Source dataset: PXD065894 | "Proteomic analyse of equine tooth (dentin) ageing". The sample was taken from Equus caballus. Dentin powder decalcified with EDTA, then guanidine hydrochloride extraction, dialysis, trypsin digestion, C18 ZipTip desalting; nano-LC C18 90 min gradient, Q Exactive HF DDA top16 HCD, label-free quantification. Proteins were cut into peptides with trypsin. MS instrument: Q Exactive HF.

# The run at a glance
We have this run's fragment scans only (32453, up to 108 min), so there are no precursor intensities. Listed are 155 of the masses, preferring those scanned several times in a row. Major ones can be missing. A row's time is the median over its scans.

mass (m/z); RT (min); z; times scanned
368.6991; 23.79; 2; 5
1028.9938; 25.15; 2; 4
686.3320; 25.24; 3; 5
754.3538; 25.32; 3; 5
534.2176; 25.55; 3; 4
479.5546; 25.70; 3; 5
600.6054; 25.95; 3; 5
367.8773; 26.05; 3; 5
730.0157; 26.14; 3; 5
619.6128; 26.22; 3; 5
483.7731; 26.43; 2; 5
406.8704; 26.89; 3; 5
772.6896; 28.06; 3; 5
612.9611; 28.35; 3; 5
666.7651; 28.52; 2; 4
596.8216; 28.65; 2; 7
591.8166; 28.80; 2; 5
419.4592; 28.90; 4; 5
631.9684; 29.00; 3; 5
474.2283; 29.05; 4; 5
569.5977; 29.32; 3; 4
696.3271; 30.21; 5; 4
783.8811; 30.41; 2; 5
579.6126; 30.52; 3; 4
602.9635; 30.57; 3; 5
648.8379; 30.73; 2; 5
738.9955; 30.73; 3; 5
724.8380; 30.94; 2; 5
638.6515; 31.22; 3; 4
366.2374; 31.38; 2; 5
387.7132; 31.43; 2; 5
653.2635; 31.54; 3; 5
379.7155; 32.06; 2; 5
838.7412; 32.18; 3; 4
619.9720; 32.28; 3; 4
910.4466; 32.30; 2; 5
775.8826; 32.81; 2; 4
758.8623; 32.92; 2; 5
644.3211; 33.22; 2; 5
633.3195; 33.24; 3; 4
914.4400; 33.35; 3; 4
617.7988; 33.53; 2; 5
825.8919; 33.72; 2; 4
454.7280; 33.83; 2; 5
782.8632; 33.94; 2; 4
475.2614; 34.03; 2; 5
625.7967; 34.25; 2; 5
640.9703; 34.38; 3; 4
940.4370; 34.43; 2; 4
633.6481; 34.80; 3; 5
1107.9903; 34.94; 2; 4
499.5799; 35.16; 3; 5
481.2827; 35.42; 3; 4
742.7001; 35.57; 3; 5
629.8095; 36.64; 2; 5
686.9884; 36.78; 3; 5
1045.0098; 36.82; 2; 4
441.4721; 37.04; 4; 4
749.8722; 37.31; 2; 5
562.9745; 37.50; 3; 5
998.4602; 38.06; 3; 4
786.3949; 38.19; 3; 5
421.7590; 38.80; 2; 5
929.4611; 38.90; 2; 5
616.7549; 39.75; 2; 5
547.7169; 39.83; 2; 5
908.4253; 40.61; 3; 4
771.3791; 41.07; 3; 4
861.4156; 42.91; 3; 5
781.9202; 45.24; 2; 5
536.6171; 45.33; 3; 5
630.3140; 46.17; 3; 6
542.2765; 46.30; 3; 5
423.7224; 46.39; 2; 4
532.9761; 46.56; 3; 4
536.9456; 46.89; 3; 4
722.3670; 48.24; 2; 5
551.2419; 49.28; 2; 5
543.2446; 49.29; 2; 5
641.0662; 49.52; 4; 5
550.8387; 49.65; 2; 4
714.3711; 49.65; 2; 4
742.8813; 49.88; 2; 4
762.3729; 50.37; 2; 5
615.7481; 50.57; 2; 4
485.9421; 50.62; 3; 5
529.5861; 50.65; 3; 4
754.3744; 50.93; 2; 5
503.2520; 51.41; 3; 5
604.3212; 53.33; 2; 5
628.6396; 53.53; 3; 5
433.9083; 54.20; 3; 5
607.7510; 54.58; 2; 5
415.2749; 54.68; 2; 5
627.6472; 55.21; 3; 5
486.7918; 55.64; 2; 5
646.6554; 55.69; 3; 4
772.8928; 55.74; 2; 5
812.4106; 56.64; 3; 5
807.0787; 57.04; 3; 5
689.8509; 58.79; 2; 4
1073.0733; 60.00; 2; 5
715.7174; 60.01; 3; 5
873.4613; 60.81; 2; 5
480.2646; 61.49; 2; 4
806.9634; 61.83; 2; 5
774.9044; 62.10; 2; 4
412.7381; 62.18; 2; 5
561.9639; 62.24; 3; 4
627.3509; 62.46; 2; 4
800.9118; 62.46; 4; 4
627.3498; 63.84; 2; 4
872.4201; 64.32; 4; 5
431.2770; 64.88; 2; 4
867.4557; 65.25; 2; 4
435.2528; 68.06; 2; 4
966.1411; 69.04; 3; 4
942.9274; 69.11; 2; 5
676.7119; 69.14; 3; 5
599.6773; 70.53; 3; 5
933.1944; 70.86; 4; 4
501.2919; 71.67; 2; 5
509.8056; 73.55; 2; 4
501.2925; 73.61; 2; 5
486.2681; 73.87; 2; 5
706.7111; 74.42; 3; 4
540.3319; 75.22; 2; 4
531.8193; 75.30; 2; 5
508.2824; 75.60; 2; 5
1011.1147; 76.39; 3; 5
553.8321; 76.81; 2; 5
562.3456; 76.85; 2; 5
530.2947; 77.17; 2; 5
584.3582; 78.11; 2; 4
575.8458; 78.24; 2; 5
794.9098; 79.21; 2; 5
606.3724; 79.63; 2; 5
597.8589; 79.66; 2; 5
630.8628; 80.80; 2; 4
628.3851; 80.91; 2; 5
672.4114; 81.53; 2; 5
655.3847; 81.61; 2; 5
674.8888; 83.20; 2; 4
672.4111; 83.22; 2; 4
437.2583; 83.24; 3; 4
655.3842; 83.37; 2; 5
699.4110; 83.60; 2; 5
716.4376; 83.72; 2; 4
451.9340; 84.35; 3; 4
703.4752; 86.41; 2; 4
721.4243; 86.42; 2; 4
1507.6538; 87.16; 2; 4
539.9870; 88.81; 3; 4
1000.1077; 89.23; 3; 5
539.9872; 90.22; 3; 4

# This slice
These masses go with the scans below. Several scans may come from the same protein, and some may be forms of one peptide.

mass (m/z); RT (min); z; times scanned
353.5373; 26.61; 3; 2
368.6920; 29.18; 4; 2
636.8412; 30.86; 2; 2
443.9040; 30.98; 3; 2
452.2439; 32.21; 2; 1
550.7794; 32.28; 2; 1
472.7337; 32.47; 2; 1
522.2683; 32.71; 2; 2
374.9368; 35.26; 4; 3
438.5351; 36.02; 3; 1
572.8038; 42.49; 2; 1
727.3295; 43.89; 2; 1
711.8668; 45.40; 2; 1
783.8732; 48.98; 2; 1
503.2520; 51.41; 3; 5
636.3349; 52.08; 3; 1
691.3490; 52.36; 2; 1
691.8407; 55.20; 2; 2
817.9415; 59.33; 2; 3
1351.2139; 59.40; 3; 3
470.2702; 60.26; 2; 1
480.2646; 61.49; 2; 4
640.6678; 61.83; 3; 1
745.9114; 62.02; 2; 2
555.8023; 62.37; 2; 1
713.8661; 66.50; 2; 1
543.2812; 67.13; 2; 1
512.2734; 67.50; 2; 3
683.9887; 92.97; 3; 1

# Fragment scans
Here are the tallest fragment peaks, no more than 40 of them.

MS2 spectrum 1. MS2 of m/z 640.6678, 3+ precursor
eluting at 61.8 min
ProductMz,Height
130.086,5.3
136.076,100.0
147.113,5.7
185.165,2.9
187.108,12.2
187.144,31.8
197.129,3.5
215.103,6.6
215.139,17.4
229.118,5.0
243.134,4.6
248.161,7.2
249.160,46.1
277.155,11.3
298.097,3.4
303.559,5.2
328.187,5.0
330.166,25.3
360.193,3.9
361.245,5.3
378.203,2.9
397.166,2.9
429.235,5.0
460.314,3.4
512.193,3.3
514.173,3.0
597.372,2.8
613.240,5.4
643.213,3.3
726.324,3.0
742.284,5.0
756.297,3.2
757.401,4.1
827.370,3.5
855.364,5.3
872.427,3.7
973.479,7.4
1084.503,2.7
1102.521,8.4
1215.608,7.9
Suggested sequence: YLTLDVLETDC[Carbamidomethyl]HVLTK, confident, 99%
From: Fetuin B (FETUB, F6RRV1)
Fragment annotation: 147.113: y1, 248.161: y2, 361.245: y3, 460.314: y4, 597.372: y5, 757.401: y6, 872.427: y7, 973.479: y8, 1102.521: y9, 1215.608: y10, 277.155: b2, 378.203: b3, 130.086: y1-NH3, 1084.503: y9-H2O, 360.193: b3-H2O, 249.160: a2, 187.108: internal DV-CO, 187.144: internal LT-CO, 197.129: internal LT-H2O, 215.103: internal DV, 215.139: internal LT, 229.118: internal LD, 243.134: internal LE, 298.097: internal C[Carbamidomethyl]H, 328.187: internal LDV, 330.166: internal TLD, 397.166: internal C[Carbamidomethyl]HV, 429.235: internal TLDV, 512.193: internal DC[Carbamidomethyl]HV, 514.173: internal TDC[Carbamidomethyl]H, 136.076: imm Y

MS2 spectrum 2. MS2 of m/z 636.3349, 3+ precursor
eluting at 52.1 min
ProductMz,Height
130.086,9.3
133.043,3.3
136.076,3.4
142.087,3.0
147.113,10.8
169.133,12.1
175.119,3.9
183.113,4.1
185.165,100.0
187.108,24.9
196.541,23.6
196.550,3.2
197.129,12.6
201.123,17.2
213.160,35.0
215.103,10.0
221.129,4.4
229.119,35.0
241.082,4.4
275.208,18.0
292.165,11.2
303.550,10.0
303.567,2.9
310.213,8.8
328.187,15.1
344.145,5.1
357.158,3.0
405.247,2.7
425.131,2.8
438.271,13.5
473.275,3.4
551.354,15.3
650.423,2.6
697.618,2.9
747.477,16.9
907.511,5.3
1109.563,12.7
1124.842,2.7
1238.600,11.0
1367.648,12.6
Suggested sequence: LVLDVEESDC[Carbamidomethyl]PVLYKK, confident, 99%
From: Histidine-rich glycoprotein (hrg, A0A915VF08)
Fragment annotation: 147.113: y1, 275.208: y2, 438.271: y3, 551.354: y4, 650.423: y5, 747.477: y6, 907.511: y7, 1109.563: y9, 1238.600: y10, 1367.648: y11, 213.160: b2, 130.086: y1-NH3, 185.165: a2, 169.133: internal PV-CO, 187.108: internal DV-CO, 197.129: internal PV, 201.123: internal LD-CO, 215.103: internal DV, 229.119: internal LD, 292.165: internal YK, 310.213: internal PVL, 328.187: internal VLD, 344.145: internal DVE, 357.158: internal C[Carbamidomethyl]PV, 405.247: internal LYK, 473.275: internal PVLY, 133.043: imm C(cam), 136.076: imm Y

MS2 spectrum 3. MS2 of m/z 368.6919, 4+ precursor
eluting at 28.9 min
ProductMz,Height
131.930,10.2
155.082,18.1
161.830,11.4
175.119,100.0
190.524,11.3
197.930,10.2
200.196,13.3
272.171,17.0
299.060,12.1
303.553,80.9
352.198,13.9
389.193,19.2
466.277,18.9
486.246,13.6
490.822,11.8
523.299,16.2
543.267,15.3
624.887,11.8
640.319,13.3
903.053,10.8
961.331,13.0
Suggested sequence: GPPPHGPPPDGPPPR, confident, 99%
From: Histidine-rich glycoprotein (hrg, A0A915VF08)
Fragment annotation: 175.119: y1, 272.171: y2, 466.277: y4, 523.299: y5, 155.082: b2, 486.246: b5, 543.267: b6, 640.319: b7, 352.198: y3-NH3, 389.193: internal PPHG

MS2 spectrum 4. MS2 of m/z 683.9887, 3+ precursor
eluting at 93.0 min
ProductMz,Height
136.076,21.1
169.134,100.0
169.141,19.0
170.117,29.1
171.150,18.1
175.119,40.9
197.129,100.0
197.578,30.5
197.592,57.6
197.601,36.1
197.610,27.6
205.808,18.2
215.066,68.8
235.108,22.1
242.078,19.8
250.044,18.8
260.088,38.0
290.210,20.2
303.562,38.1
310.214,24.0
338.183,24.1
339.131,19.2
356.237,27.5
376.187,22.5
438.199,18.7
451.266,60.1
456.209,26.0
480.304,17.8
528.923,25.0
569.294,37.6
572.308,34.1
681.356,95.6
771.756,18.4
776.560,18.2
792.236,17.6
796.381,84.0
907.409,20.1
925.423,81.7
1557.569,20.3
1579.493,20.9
Suggested sequence: [Carbamidomethyl]-DSPVLFDFFEDTELYR, leaning, 65%; or D[Carbamidomethyl]SPVLFDFFEDTELYR, doubtful, 5%
Too few site-determining ions to place the modification firmly.
From: Histidine-rich glycoprotein (hrg, A0A915VF08), if the peptide is right
Fragment annotation for the leading candidate: 175.119: y1, 338.183: y2, 451.266: y3, 681.356: y5, 796.381: y6, 925.423: y7, 260.088: b2, 456.209: b4, 569.294: b5, 907.409: y7-H2O, 242.078: b2-H2O, 339.131: b3-H2O, 438.199: b4-H2O, 169.134: internal PV-CO, 197.129: internal PV, 310.214: internal PVL, 376.187: internal LFD, 572.308: internal PVLFD, 136.076: imm Y

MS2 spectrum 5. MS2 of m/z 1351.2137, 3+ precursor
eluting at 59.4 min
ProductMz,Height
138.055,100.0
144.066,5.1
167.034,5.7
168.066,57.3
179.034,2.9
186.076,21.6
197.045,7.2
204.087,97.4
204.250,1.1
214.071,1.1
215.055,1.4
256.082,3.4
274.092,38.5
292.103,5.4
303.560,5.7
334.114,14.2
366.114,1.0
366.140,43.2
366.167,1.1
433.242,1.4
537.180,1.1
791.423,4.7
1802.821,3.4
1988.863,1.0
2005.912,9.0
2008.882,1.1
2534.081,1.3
Suggested sequence: no confident match

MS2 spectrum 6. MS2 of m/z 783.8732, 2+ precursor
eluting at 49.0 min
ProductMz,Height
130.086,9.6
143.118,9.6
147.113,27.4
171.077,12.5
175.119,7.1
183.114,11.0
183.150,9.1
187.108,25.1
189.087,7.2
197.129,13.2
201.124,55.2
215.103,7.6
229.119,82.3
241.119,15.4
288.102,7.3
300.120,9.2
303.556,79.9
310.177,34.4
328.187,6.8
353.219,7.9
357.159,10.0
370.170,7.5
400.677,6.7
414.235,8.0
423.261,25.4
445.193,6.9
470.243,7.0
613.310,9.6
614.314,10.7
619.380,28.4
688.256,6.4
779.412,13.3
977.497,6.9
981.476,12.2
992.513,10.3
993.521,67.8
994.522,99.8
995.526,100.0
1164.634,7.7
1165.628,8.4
Suggested sequence: LDVEESDC[Carbamidomethyl]PVLYK, confident, 99%
From: Histidine-rich glycoprotein (hrg, A0A915VF08)
Fragment annotation: 147.113: y1, 310.177: y2, 423.261: y3, 619.380: y5, 779.412: y6, 981.476: y8, 229.119: b2, 328.187: b3, 130.086: y1-NH3, 201.124: a2, 357.159: internal C[Carbamidomethyl]PV, 445.193: internal VEES, 470.243: internal C[Carbamidomethyl]PVL

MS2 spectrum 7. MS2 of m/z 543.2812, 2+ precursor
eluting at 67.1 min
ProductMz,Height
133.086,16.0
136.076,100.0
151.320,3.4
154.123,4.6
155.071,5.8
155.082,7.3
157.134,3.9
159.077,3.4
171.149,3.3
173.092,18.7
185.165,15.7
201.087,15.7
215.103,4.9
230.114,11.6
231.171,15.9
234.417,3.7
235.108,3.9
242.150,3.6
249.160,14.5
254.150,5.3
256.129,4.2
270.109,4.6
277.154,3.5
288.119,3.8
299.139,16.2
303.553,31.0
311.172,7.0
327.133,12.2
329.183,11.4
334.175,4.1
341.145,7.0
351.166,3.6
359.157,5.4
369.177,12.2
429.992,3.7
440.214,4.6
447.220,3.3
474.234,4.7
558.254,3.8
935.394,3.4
Suggested sequence: AESAAVYYLV, leaning, 70%
From: Histidine-rich glycoprotein (hrg, A0A915VF08), if the peptide is right
Fragment annotation: 231.171: y2, 201.087: b2, 288.119: b3, 359.157: b4, 270.109: b3-H2O, 341.145: b4-H2O, 173.092: a2, 159.077: internal SA, 230.114: internal SAA, 242.150: internal AAV, 249.160: internal YL-CO, 277.154: internal YL, 299.139: internal YY-CO, 327.133: internal YY, 329.183: internal SAAV, 334.175: internal AVY, 136.076: imm Y

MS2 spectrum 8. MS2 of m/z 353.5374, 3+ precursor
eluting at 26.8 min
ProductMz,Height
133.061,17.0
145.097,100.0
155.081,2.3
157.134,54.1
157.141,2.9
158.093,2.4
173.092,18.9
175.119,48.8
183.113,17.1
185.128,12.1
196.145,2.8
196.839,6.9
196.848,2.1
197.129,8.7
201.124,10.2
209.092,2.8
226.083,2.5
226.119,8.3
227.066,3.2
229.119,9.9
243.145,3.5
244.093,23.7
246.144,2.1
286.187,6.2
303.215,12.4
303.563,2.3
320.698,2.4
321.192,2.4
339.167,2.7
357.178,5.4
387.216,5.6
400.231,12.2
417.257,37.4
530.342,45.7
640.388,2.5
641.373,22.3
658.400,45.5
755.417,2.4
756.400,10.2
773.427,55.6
Suggested sequence: TALDQINKR, confident, 99%
From: Histidine-rich glycoprotein (hrg, A0A915VF08)
Fragment annotation: 175.119: y1, 303.215: y2, 417.257: y3, 530.342: y4, 658.400: y5, 773.427: y6, 387.216: y6(2+), 173.092: b2, 158.093: y1-NH3, 286.187: y2-NH3, 400.231: y3-NH3, 641.373: y5-NH3, 321.192: y5-NH3(2+), 755.417: y6-H2O, 155.081: b2-H2O, 145.097: a2, 157.134: internal AL-CO, 185.128: internal AL, 201.124: internal LD-CO, 229.119: internal LD, 243.145: internal NK, 244.093: internal DQ, 357.178: internal LDQ

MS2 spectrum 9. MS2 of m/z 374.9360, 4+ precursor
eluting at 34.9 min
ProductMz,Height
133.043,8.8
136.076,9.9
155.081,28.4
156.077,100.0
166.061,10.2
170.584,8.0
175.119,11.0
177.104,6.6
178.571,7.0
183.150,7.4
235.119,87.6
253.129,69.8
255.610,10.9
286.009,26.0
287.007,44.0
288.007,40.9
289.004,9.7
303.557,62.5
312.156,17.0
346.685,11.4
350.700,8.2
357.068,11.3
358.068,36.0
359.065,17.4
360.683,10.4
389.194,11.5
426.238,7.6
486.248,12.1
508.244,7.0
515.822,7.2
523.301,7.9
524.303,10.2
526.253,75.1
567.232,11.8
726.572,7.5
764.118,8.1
Suggested sequence: HPPHGPPPLGPC[Carbamidomethyl]PH, confident, 99%
From: Histidine-rich glycoprotein (hrg, A0A915VF08)
Fragment annotation: 156.077: y1, 253.129: y2, 255.610: y4(2+), 567.232: y5, 235.119: b2, 526.253: b5, 312.156: b6(2+), 360.683: b7(2+), 508.244: b5-H2O, 155.081: internal GP, 389.194: internal PPHG, 486.248: internal PPHGP, 133.043: imm C(cam)

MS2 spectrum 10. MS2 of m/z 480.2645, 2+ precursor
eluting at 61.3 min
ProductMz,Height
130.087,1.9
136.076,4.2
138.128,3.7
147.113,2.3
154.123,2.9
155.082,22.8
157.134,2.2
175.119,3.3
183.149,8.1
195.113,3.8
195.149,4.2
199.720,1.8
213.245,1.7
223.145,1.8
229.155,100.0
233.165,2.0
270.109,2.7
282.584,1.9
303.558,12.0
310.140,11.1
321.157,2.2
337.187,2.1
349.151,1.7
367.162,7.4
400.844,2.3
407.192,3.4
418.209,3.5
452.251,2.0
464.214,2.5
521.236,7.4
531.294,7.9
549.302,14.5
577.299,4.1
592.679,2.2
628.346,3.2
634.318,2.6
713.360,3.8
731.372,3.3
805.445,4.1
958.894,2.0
Suggested sequence: GPPPDGPLPL, leaning, 65%
From: Histidine-rich glycoprotein (hrg, A0A915VF08), if the peptide is right
Fragment annotation: 229.155: y2, 805.445: y8, 155.082: b2, 464.214: b5, 521.236: b6, 731.372: b8, 713.360: b8-H2O, 195.113: internal PP, 270.109: internal PDG, 310.140: internal PPD, 367.162: internal PPDG, 407.192: internal PPPD, 577.299: internal PPDGPL

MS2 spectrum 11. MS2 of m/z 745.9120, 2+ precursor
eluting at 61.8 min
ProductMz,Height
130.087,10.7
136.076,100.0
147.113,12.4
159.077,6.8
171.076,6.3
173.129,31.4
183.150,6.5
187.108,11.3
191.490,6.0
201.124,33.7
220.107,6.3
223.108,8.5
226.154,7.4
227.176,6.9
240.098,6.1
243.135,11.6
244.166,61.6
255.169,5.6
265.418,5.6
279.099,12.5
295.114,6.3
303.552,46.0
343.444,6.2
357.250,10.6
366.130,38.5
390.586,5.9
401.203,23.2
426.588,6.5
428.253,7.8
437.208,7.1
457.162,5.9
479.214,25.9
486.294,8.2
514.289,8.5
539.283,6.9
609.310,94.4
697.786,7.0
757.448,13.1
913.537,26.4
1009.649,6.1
Suggested sequence: LSYDVGVSALEIPK, confident, 99%
From: Histidine-rich glycoprotein (hrg, A0A915VF08)
Fragment annotation: 147.113: y1, 244.166: y2, 357.250: y3, 486.294: y4, 757.448: y7, 913.537: y9, 201.124: b2, 479.214: b4, 130.087: y1-NH3, 226.154: y2-H2O, 173.129: a2, 159.077: internal SA, 187.108: internal VS, 243.135: internal LE, 279.099: internal YD, 366.130: internal SYD, 401.203: internal SALE, 136.076: imm Y

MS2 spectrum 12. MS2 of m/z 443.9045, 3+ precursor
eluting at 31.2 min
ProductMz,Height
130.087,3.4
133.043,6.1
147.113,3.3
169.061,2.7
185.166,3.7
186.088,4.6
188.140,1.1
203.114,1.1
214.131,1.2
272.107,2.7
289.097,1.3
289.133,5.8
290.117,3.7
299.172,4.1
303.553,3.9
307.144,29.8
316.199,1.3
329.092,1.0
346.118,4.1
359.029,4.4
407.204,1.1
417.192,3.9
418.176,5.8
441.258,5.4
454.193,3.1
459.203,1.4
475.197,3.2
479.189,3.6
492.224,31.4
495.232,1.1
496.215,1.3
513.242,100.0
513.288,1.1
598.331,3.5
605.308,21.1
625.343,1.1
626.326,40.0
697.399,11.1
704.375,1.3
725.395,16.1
Suggested sequence: [Carbamidomethyl]-RPSDIVIGQC[Carbamidomethyl]K, fairly confident, 90%
From: Histidine-rich glycoprotein (hrg, A0A915VF08)
Fragment annotation: 147.113: y1, 307.144: y2, 492.224: y4, 605.308: y5, 704.375: y6, 214.131: b1, 513.242: b4, 626.326: b5, 725.395: b6, 130.087: y1-NH3, 289.133: y2-H2O, 290.117: y2-NH3, 417.192: y3-H2O, 418.176: y3-NH3, 475.197: y4-NH3, 495.232: b4-H2O, 496.215: b4-NH3, 598.331: a5, 697.399: a6, 186.088: internal GQ, 289.097: internal QC[Carbamidomethyl], 299.172: internal IGQ, 346.118: internal GQC[Carbamidomethyl], 459.203: internal IGQC[Carbamidomethyl], 133.043: imm C(cam)

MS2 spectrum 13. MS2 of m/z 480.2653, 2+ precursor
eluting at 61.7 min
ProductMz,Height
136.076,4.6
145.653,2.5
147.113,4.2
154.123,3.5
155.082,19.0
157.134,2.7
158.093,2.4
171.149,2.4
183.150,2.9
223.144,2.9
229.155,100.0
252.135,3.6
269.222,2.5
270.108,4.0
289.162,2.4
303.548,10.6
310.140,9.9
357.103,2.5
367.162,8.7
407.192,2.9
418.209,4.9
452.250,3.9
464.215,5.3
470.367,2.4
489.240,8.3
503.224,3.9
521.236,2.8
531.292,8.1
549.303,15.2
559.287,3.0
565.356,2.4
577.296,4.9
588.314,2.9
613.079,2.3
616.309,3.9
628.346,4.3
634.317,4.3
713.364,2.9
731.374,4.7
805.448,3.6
Suggested sequence: GPPPDGPLPL, confident, 99%
From: Histidine-rich glycoprotein (hrg, A0A915VF08)
Fragment annotation: 229.155: y2, 805.448: y8, 155.082: b2, 252.135: b3, 464.215: b5, 521.236: b6, 731.374: b8, 503.224: b6-H2O, 713.364: b8-H2O, 270.108: internal PDG, 310.140: internal PPD, 367.162: internal PPDG, 407.192: internal PPPD, 577.296: internal PPDGPL

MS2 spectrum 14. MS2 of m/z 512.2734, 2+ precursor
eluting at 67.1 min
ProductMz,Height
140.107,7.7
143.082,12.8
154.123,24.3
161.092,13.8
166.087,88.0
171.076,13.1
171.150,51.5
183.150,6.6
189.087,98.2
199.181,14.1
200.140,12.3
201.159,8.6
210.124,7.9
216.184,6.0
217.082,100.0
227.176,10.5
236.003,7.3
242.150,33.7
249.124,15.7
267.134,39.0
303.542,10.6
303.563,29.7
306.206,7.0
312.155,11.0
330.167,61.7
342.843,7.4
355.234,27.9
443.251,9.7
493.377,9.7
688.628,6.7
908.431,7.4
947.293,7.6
Suggested sequence: SELLQVSTF, confident, 99%
From: Histidine-rich glycoprotein (hrg, A0A915VF08)
Fragment annotation: 166.087: y1, 267.134: y2, 217.082: b2, 330.167: b3, 443.251: b4, 249.124: y2-H2O, 312.155: b3-H2O, 189.087: a2, 199.181: internal LL-CO, 227.176: internal LL, 242.150: internal LQ, 355.234: internal LLQ

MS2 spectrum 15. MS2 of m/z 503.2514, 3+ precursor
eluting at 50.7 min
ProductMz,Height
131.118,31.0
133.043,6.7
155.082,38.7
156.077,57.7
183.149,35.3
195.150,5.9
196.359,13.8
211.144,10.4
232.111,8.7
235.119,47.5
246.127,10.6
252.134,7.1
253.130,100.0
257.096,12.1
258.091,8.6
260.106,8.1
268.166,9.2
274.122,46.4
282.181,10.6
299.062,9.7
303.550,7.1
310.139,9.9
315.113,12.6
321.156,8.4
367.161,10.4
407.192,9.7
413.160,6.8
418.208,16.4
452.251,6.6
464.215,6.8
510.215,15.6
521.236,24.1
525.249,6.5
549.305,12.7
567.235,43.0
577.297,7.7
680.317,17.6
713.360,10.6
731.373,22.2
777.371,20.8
Relative to scan 13, this peptide measures about 548.22 Da heavier. Shared peaks include scan 13's b2, b3, b5, b6 and b8. Shifted by that mass: that scan's y2 to 777.371 (y7 here).
Suggested sequence: GPPPDGPLPLGPC[Carbamidomethyl]PH, confident, 99%
From: Histidine-rich glycoprotein (hrg, A0A915VF08)
Fragment annotation: 156.077: y1, 253.130: y2, 413.160: y3, 510.215: y4, 567.235: y5, 680.317: y6, 777.371: y7, 155.082: b2, 252.134: b3, 464.215: b5, 521.236: b6, 731.373: b8, 235.119: y2-H2O, 713.360: b8-H2O, 183.149: internal PL-CO, 211.144: internal PL, 258.091: internal PC[Carbamidomethyl], 268.166: internal GPL, 310.139: internal PPD, 315.113: internal GPC[Carbamidomethyl], 367.161: internal PPDG, 407.192: internal PPPD, 525.249: internal PLGPC[Carbamidomethyl], 577.297: internal PPDGPL, 133.043: imm C(cam)

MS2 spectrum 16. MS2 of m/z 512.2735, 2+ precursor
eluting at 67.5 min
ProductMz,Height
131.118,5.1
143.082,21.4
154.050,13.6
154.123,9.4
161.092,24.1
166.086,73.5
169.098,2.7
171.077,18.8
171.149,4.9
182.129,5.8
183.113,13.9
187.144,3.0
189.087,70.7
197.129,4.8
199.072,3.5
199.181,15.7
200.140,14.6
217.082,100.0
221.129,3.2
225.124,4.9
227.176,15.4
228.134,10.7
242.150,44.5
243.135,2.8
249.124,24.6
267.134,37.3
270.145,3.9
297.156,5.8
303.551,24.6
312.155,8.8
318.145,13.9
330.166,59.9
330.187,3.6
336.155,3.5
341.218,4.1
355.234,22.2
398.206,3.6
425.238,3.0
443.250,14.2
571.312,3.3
The same precursor as scan 14 and at about the same time. Recurring here: that scan's b2, b3, b4, y1 and y2.
Suggested sequence: SELLQVSTF, confident, 99%
From: Histidine-rich glycoprotein (hrg, A0A915VF08)
Fragment annotation: 166.086: y1, 267.134: y2, 217.082: b2, 330.166: b3, 443.250: b4, 571.312: b5, 249.124: y2-H2O, 336.155: y3-H2O, 199.072: b2-H2O, 312.155: b3-H2O, 425.238: b4-H2O, 189.087: a2, 199.181: internal LL-CO, 200.140: internal QV-CO, 225.124: internal EL-H2O, 227.176: internal LL, 228.134: internal QV, 242.150: internal LQ, 243.135: internal EL, 341.218: internal LQV, 355.234: internal LLQ

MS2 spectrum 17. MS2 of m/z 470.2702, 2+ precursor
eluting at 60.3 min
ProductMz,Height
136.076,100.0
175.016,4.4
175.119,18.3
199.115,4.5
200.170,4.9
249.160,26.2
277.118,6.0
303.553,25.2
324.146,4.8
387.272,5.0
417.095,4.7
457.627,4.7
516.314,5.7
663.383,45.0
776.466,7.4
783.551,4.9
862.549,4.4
Suggested sequence: YLFELVR, confident, 99%
From: Histidine-rich glycoprotein (hrg, A0A915VF08)
Fragment annotation: 175.119: y1, 387.272: y3, 516.314: y4, 663.383: y5, 776.466: y6, 249.160: a2, 277.118: internal FE, 136.076: imm Y

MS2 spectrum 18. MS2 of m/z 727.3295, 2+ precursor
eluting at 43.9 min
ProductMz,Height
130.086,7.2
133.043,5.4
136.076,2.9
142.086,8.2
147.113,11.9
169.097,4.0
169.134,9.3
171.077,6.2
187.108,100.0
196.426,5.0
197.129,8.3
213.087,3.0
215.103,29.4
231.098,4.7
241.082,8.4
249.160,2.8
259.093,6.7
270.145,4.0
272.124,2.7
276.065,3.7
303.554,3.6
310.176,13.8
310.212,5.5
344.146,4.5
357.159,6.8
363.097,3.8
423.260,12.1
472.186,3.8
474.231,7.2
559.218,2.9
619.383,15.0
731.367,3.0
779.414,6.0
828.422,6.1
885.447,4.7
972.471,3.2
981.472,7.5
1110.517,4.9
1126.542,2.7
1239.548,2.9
Against scan 6, the neutral mass is about 113.09 Da lighter. The peaks in common include that scan's y1, y2, y3, y5, y6 and y8. Moved by the same mass: that scan's b3 to 215.103 (b2 here).
Suggested sequence: DVEESDC[Carbamidomethyl]PVLYK, confident, 99%
From: Histidine-rich glycoprotein (hrg, A0A915VF08)
Fragment annotation: 147.113: y1, 310.176: y2, 423.260: y3, 619.383: y5, 779.414: y6, 981.472: y8, 1110.517: y9, 1239.548: y10, 215.103: b2, 344.146: b3, 130.086: y1-NH3, 187.108: a2, 169.134: internal PV-CO, 197.129: internal PV, 231.098: internal EE-CO, 241.082: internal EE-H2O, 259.093: internal EE, 276.065: internal DC[Carbamidomethyl], 310.212: internal PVL, 357.159: internal C[Carbamidomethyl]PV, 363.097: internal SDC[Carbamidomethyl], 472.186: internal DC[Carbamidomethyl]PV, 133.043: imm C(cam), 136.076: imm Y

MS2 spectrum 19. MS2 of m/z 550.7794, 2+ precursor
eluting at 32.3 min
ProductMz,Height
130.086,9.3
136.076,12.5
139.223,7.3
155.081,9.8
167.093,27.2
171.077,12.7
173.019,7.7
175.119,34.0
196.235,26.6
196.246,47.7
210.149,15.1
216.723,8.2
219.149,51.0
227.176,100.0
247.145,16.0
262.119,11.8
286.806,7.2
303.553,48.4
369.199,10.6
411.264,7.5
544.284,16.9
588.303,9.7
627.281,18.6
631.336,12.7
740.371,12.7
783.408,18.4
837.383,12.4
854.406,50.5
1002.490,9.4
Suggested sequence: VFNLEEH[Carbamidomethyl]R, leaning, 75%
From: Histidine-rich glycoprotein (hrg, A0A915VF08), if the peptide is right
Fragment annotation: 175.119: y1, 369.199: y2, 627.281: y4, 740.371: y5, 854.406: y6, 247.145: b2, 837.383: y6-NH3, 219.149: a2

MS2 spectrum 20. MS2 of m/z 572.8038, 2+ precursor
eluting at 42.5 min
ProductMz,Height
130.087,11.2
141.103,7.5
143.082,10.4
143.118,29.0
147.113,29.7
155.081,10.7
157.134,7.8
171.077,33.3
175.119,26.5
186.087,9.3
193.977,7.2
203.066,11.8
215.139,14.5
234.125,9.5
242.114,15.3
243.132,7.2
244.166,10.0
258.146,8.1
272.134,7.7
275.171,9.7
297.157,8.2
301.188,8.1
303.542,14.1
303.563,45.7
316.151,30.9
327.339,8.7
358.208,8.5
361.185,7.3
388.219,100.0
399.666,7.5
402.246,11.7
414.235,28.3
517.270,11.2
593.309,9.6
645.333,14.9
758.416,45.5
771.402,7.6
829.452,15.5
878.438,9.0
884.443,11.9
Suggested sequence: SDLALQDINR, confident, 99%
From: Fetuin B (FETUB, F6RRV1)
Fragment annotation: 175.119: y1, 402.246: y3, 517.270: y4, 645.333: y5, 758.416: y6, 829.452: y7, 203.066: b2, 316.151: b3, 272.134: y2-NH3

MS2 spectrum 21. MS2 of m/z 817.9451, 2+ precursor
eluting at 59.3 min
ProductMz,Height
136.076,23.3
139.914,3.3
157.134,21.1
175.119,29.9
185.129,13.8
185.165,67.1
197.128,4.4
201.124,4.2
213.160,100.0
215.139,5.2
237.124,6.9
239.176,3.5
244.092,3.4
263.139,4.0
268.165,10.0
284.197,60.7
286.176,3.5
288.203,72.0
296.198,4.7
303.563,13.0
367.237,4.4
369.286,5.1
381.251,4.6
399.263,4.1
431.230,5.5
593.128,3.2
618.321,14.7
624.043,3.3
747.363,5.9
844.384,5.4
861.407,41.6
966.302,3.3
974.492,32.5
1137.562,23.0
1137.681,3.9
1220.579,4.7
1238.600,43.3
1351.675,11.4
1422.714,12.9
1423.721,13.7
Suggested sequence: VLAITYLNESQDLR, confident, 99%
From: Histidine-rich glycoprotein (hrg, A0A915VF08)
Fragment annotation: 175.119: y1, 288.203: y2, 618.321: y5, 747.363: y6, 861.407: y7, 974.492: y8, 1137.562: y9, 1238.600: y10, 1351.675: y11, 1422.714: y12, 213.160: b2, 284.197: b3, 844.384: y7-NH3, 185.165: a2, 157.134: internal LA-CO, 185.129: internal LA, 197.128: internal IT-H2O, 215.139: internal IT, 244.092: internal NE, 268.165: internal AIT-H2O, 286.176: internal AIT, 399.263: internal LAIT, 136.076: imm Y, 1423.721: y12+i

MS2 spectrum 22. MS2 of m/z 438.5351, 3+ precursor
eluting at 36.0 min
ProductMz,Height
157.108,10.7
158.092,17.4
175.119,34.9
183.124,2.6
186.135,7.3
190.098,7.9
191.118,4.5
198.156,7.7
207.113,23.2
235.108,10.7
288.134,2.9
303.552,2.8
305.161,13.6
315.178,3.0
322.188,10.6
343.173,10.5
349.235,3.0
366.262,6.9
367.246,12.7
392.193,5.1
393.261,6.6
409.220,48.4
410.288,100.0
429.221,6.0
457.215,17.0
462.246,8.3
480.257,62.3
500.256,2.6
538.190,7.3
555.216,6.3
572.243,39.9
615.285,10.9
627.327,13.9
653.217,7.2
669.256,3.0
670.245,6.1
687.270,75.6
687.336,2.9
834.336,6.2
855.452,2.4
Suggested sequence: [Carbamidomethyl]-RENDDFASFR, leaning, 70%
From: Histidine-rich glycoprotein (hrg, A0A915VF08), if the peptide is right
Fragment annotation: 175.119: y1, 322.188: y2, 409.220: y3, 480.257: y4, 627.327: y5, 343.173: b2, 457.215: b3, 572.243: b4, 687.270: b5, 834.336: b6, 157.108: y1-H2O, 158.092: y1-NH3, 305.161: y2-NH3, 392.193: y3-NH3, 462.246: y4-H2O, 555.216: b4-NH3, 669.256: b5-H2O, 670.245: b5-NH3, 186.135: a1, 315.178: a2, 429.221: a3, 207.113: internal SF-CO, 235.108: internal SF

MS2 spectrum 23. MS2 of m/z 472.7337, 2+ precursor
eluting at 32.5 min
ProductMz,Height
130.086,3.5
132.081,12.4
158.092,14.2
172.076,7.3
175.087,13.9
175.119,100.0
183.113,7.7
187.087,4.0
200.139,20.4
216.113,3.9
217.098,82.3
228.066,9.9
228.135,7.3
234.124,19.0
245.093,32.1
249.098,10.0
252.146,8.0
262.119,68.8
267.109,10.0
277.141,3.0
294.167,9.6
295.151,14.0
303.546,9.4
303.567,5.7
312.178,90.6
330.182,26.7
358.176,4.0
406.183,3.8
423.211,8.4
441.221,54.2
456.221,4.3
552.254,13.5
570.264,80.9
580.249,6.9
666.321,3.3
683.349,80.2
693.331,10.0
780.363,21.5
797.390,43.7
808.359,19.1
Suggested sequence: FNLEEHR, confident, 99%
From: Histidine-rich glycoprotein (hrg, A0A915VF08)
Fragment annotation: 175.119: y1, 312.178: y2, 441.221: y3, 570.264: y4, 683.349: y5, 797.390: y6, 262.119: b2, 158.092: y1-NH3, 294.167: y2-H2O, 295.151: y2-NH3, 423.211: y3-H2O, 552.254: y4-H2O, 666.321: y5-NH3, 780.363: y6-NH3, 245.093: b2-NH3, 358.176: b3-NH3, 234.124: a2, 200.139: internal NL-CO, 228.135: internal NL, 249.098: internal EH-H2O, 267.109: internal EH

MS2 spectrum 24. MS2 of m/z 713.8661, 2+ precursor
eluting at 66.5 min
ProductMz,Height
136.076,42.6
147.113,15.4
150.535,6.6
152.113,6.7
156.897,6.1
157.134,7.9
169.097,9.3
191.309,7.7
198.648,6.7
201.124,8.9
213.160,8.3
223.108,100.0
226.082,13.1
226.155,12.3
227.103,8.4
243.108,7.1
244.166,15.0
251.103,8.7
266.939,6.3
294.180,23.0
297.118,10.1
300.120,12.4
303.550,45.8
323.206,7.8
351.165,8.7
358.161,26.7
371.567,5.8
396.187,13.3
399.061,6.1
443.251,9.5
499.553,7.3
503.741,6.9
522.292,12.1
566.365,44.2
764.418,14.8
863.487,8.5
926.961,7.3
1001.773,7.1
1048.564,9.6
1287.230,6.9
Suggested sequence: SYQNAVLEDIFK, confident, 99%
From: peptidylprolyl isomerase (FKBP7, F6UVK1)
Fragment annotation: 147.113: y1, 294.180: y2, 522.292: y4, 764.418: y6, 863.487: y7, 1048.564: y9, 251.103: b2, 223.108: a2, 351.165: a3, 213.160: internal VL, 243.108: internal QN, 358.161: internal LED, 136.076: imm Y

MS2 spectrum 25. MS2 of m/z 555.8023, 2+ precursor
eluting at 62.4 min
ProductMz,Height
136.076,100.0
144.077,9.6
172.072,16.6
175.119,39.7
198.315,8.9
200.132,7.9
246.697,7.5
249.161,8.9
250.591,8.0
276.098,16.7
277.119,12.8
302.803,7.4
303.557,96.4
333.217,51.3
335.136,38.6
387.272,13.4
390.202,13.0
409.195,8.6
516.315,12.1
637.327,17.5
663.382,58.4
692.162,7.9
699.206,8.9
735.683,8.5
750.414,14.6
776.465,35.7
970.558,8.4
Compared with scan 17, this peptide measures about 171.06 Da heavier. Recurring here: scan 17's y1, y3, y4, y5 and y6.
Suggested sequence: NGYLFELVR, confident, 99%
From: Histidine-rich glycoprotein (hrg, A0A915VF08)
Fragment annotation: 175.119: y1, 387.272: y3, 516.315: y4, 663.382: y5, 776.465: y6, 172.072: b2, 335.136: b3, 144.077: a2, 277.119: internal FE, 390.202: internal LFE, 136.076: imm Y

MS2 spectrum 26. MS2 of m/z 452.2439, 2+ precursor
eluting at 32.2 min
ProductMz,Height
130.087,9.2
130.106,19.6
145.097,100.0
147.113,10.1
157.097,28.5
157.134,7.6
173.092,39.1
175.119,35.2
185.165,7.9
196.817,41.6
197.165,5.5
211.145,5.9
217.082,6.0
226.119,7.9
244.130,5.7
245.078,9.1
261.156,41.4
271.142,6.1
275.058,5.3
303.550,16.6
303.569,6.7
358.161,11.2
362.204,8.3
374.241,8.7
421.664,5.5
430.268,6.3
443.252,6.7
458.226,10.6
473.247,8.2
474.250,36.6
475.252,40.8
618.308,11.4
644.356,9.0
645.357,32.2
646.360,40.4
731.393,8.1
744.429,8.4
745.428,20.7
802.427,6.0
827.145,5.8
Suggested sequence: TALDQ[Deamidated]INK, fairly confident, 95%
From: Histidine-rich glycoprotein (hrg, A0A915VF08)
Fragment annotation: 147.113: y1, 261.156: y2, 374.241: y3, 618.308: y5, 731.393: y6, 802.427: y7, 173.092: b2, 130.087: y1-NH3, 244.130: y2-NH3, 145.097: a2, 358.161: internal LDQ[Deamidated]

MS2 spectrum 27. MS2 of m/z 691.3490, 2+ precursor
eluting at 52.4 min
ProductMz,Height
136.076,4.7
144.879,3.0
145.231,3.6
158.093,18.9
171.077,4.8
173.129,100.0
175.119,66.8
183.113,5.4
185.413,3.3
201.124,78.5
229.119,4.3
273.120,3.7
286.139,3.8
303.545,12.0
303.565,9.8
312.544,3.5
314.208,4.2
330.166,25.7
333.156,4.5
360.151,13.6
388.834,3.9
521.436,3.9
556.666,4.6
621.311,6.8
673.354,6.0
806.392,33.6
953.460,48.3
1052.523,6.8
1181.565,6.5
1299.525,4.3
Suggested sequence: SIEVFGQFNGQR, confident, 99%
From: Complement component C9 (C9, P48770)
Fragment annotation: 175.119: y1, 621.311: y5, 806.392: y7, 953.460: y8, 1052.523: y9, 1181.565: y10, 201.124: b2, 330.166: b3, 158.093: y1-NH3, 183.113: b2-H2O, 173.129: a2, 229.119: internal EV, 333.156: internal FGQ

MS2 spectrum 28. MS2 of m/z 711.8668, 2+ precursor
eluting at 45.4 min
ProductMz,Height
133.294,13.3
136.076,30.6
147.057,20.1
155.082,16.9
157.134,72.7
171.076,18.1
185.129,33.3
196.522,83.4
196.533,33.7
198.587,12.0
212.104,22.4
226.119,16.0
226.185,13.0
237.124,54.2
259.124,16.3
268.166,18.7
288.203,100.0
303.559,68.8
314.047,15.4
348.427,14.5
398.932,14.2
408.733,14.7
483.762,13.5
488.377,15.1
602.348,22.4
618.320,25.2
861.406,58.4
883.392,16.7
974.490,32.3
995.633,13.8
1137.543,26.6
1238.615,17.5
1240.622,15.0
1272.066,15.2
Relative to scan 21, the neutral mass is about 212.16 Da lighter. Shared peaks include scan 21's y2, y5, y7, y8 and y9.
Suggested sequence: AITYLNESQDLR, confident, 99%
From: Histidine-rich glycoprotein (hrg, A0A915VF08)
Fragment annotation: 288.203: y2, 618.320: y5, 861.406: y7, 974.490: y8, 1137.543: y9, 185.129: b2, 268.166: b3-H2O, 157.134: a2, 136.076: imm Y

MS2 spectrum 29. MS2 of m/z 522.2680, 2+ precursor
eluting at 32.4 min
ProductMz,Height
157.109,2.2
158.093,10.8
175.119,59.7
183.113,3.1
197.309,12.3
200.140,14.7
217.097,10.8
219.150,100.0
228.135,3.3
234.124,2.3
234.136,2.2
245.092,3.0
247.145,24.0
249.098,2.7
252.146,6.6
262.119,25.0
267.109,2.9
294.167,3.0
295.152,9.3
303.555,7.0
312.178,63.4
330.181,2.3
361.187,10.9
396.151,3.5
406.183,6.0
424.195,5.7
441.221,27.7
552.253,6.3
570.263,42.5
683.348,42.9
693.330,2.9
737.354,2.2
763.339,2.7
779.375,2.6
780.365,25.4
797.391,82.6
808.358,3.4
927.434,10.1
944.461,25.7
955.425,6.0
Relative to scan 23, the neutral mass is about 99.07 Da heavier. The peaks in common include scan 23's y1, y2, y3, y4, y5 and y6. Moved by the same mass: scan 23's b2 to 361.187 (b3 here).
Suggested sequence: VFNLEEHR, confident, 99%
From: Histidine-rich glycoprotein (hrg, A0A915VF08)
Fragment annotation: 175.119: y1, 312.178: y2, 441.221: y3, 570.263: y4, 683.348: y5, 797.391: y6, 944.461: y7, 247.145: b2, 361.187: b3, 157.109: y1-H2O, 158.093: y1-NH3, 294.167: y2-H2O, 295.152: y2-NH3, 424.195: y3-NH3, 552.253: y4-H2O, 779.375: y6-H2O, 780.365: y6-NH3, 927.434: y7-NH3, 219.150: a2, 200.140: internal NL-CO, 228.135: internal NL, 234.124: internal FN-CO, 249.098: internal EH-H2O, 262.119: internal FN, 267.109: internal EH, 396.151: internal EEH

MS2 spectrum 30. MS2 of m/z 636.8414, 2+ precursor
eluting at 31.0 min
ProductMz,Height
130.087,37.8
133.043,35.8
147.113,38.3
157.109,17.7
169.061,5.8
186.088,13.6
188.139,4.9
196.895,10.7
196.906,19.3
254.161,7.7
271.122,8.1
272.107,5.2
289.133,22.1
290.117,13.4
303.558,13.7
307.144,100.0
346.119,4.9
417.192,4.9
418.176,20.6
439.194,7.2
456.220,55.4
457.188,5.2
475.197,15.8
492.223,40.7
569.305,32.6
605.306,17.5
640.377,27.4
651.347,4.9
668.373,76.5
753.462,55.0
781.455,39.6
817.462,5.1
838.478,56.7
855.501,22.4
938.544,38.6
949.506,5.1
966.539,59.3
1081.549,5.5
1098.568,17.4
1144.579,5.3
Against scan 12, the neutral mass is about 57.02 Da lighter. The peaks in common include that scan's y1, y2, y4 and y5. Shifted by that mass: that scan's b4 to 456.220, b5 to 569.305, b6 to 668.373.
Suggested sequence: RPSDIVIGQC[Carbamidomethyl]K, confident, 99%
From: Histidine-rich glycoprotein (hrg, A0A915VF08)
Fragment annotation: 147.113: y1, 307.144: y2, 492.223: y4, 605.306: y5, 817.462: y7, 254.161: b2, 456.220: b4, 569.305: b5, 668.373: b6, 781.455: b7, 838.478: b8, 966.539: b9, 130.087: y1-NH3, 289.133: y2-H2O, 290.117: y2-NH3, 417.192: y3-H2O, 418.176: y3-NH3, 475.197: y4-NH3, 1098.568: y10-H2O, 439.194: b4-NH3, 651.347: b6-NH3, 949.506: b9-NH3, 640.377: a6, 753.462: a7, 938.544: a9, 186.088: internal GQ, 346.119: internal GQC[Carbamidomethyl], 133.043: imm C(cam)

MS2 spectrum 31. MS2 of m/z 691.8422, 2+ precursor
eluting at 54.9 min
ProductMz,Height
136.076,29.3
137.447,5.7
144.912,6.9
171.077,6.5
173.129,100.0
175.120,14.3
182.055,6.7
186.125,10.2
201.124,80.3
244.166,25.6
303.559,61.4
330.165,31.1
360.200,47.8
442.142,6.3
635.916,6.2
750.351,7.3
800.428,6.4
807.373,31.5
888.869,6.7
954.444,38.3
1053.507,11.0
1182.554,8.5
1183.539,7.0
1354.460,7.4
Relative to scan 27, the neutral mass is about 0.99 Da heavier. Shared peaks include that scan's b2, b3 and y1. Moved by the same mass: that scan's y7 to 807.373, y8 to 954.444, y9 to 1053.507, y10 to 1182.554.
Suggested sequence: SIEVFGQFN[Deamidated]GQR, fairly confident, 95%
From: Complement component C9 (C9, P48770)
Fragment annotation: 175.120: y1, 360.200: y3, 750.351: y6, 807.373: y7, 954.444: y8, 1053.507: y9, 1182.554: y10, 201.124: b2, 330.165: b3, 173.129: a2

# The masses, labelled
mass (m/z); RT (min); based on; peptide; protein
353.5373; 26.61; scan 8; TALDQINKR; hrg
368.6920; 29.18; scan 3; GPPPHGPPPDGPPPR; hrg
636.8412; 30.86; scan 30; RPSDIVIGQC[Carbamidomethyl]K; hrg
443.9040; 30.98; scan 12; [Carbamidomethyl]-RPSDIVIGQC[Carbamidomethyl]K; hrg
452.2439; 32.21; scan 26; TALDQ[Deamidated]INK; hrg
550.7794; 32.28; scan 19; VFNLEEH[Carbamidomethyl]R (uncertain); hrg, if the peptide is right
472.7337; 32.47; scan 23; FNLEEHR; hrg
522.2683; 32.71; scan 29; VFNLEEHR; hrg
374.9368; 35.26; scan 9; HPPHGPPPLGPC[Carbamidomethyl]PH; hrg
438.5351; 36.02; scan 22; [Carbamidomethyl]-RENDDFASFR (uncertain); hrg, if the peptide is right
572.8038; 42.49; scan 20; SDLALQDINR; FETUB
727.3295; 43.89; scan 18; DVEESDC[Carbamidomethyl]PVLYK; hrg
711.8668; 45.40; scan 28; AITYLNESQDLR; hrg
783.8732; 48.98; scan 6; LDVEESDC[Carbamidomethyl]PVLYK; hrg
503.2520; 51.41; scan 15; GPPPDGPLPLGPC[Carbamidomethyl]PH; hrg
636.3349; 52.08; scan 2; LVLDVEESDC[Carbamidomethyl]PVLYKK; hrg
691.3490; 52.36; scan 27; SIEVFGQFNGQR; C9
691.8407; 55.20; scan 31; SIEVFGQFN[Deamidated]GQR; C9
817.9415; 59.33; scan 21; VLAITYLNESQDLR; hrg
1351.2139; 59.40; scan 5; not assigned; -
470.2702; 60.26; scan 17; YLFELVR; hrg
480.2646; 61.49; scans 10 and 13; GPPPDGPLPL; hrg
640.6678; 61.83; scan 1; YLTLDVLETDC[Carbamidomethyl]HVLTK; FETUB
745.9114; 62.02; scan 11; LSYDVGVSALEIPK; hrg
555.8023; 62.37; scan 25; NGYLFELVR; hrg
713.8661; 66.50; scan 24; SYQNAVLEDIFK; FKBP7
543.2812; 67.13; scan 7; AESAAVYYLV (uncertain); hrg, if the peptide is right
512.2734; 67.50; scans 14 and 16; SELLQVSTF; hrg
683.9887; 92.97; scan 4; [Carbamidomethyl]-DSPVLFDFFEDTELYR (uncertain); hrg, if the peptide is right

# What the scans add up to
- Scans 1 and 20: 2 peptides of Fetuin B (FETUB, F6RRV1). These scans cover residues 50-59 and 88-103 of its 371 residues.
- Scans 2, 3, 6, 8, 9, 11, 12, 13, 14, 15, 16, 17, 18, 21, 23, 25, 26, 28, 29 and 30: 18 peptides of Histidine-rich glycoprotein (hrg, A0A915VF08). These scans cover residues 36-44, 47-55, 72-87, 99-123, 225-238, 246-253, 295-338 and 494-502 of its 509 residues. Scans 4, 7, 10, 19 and 22 may belong here too.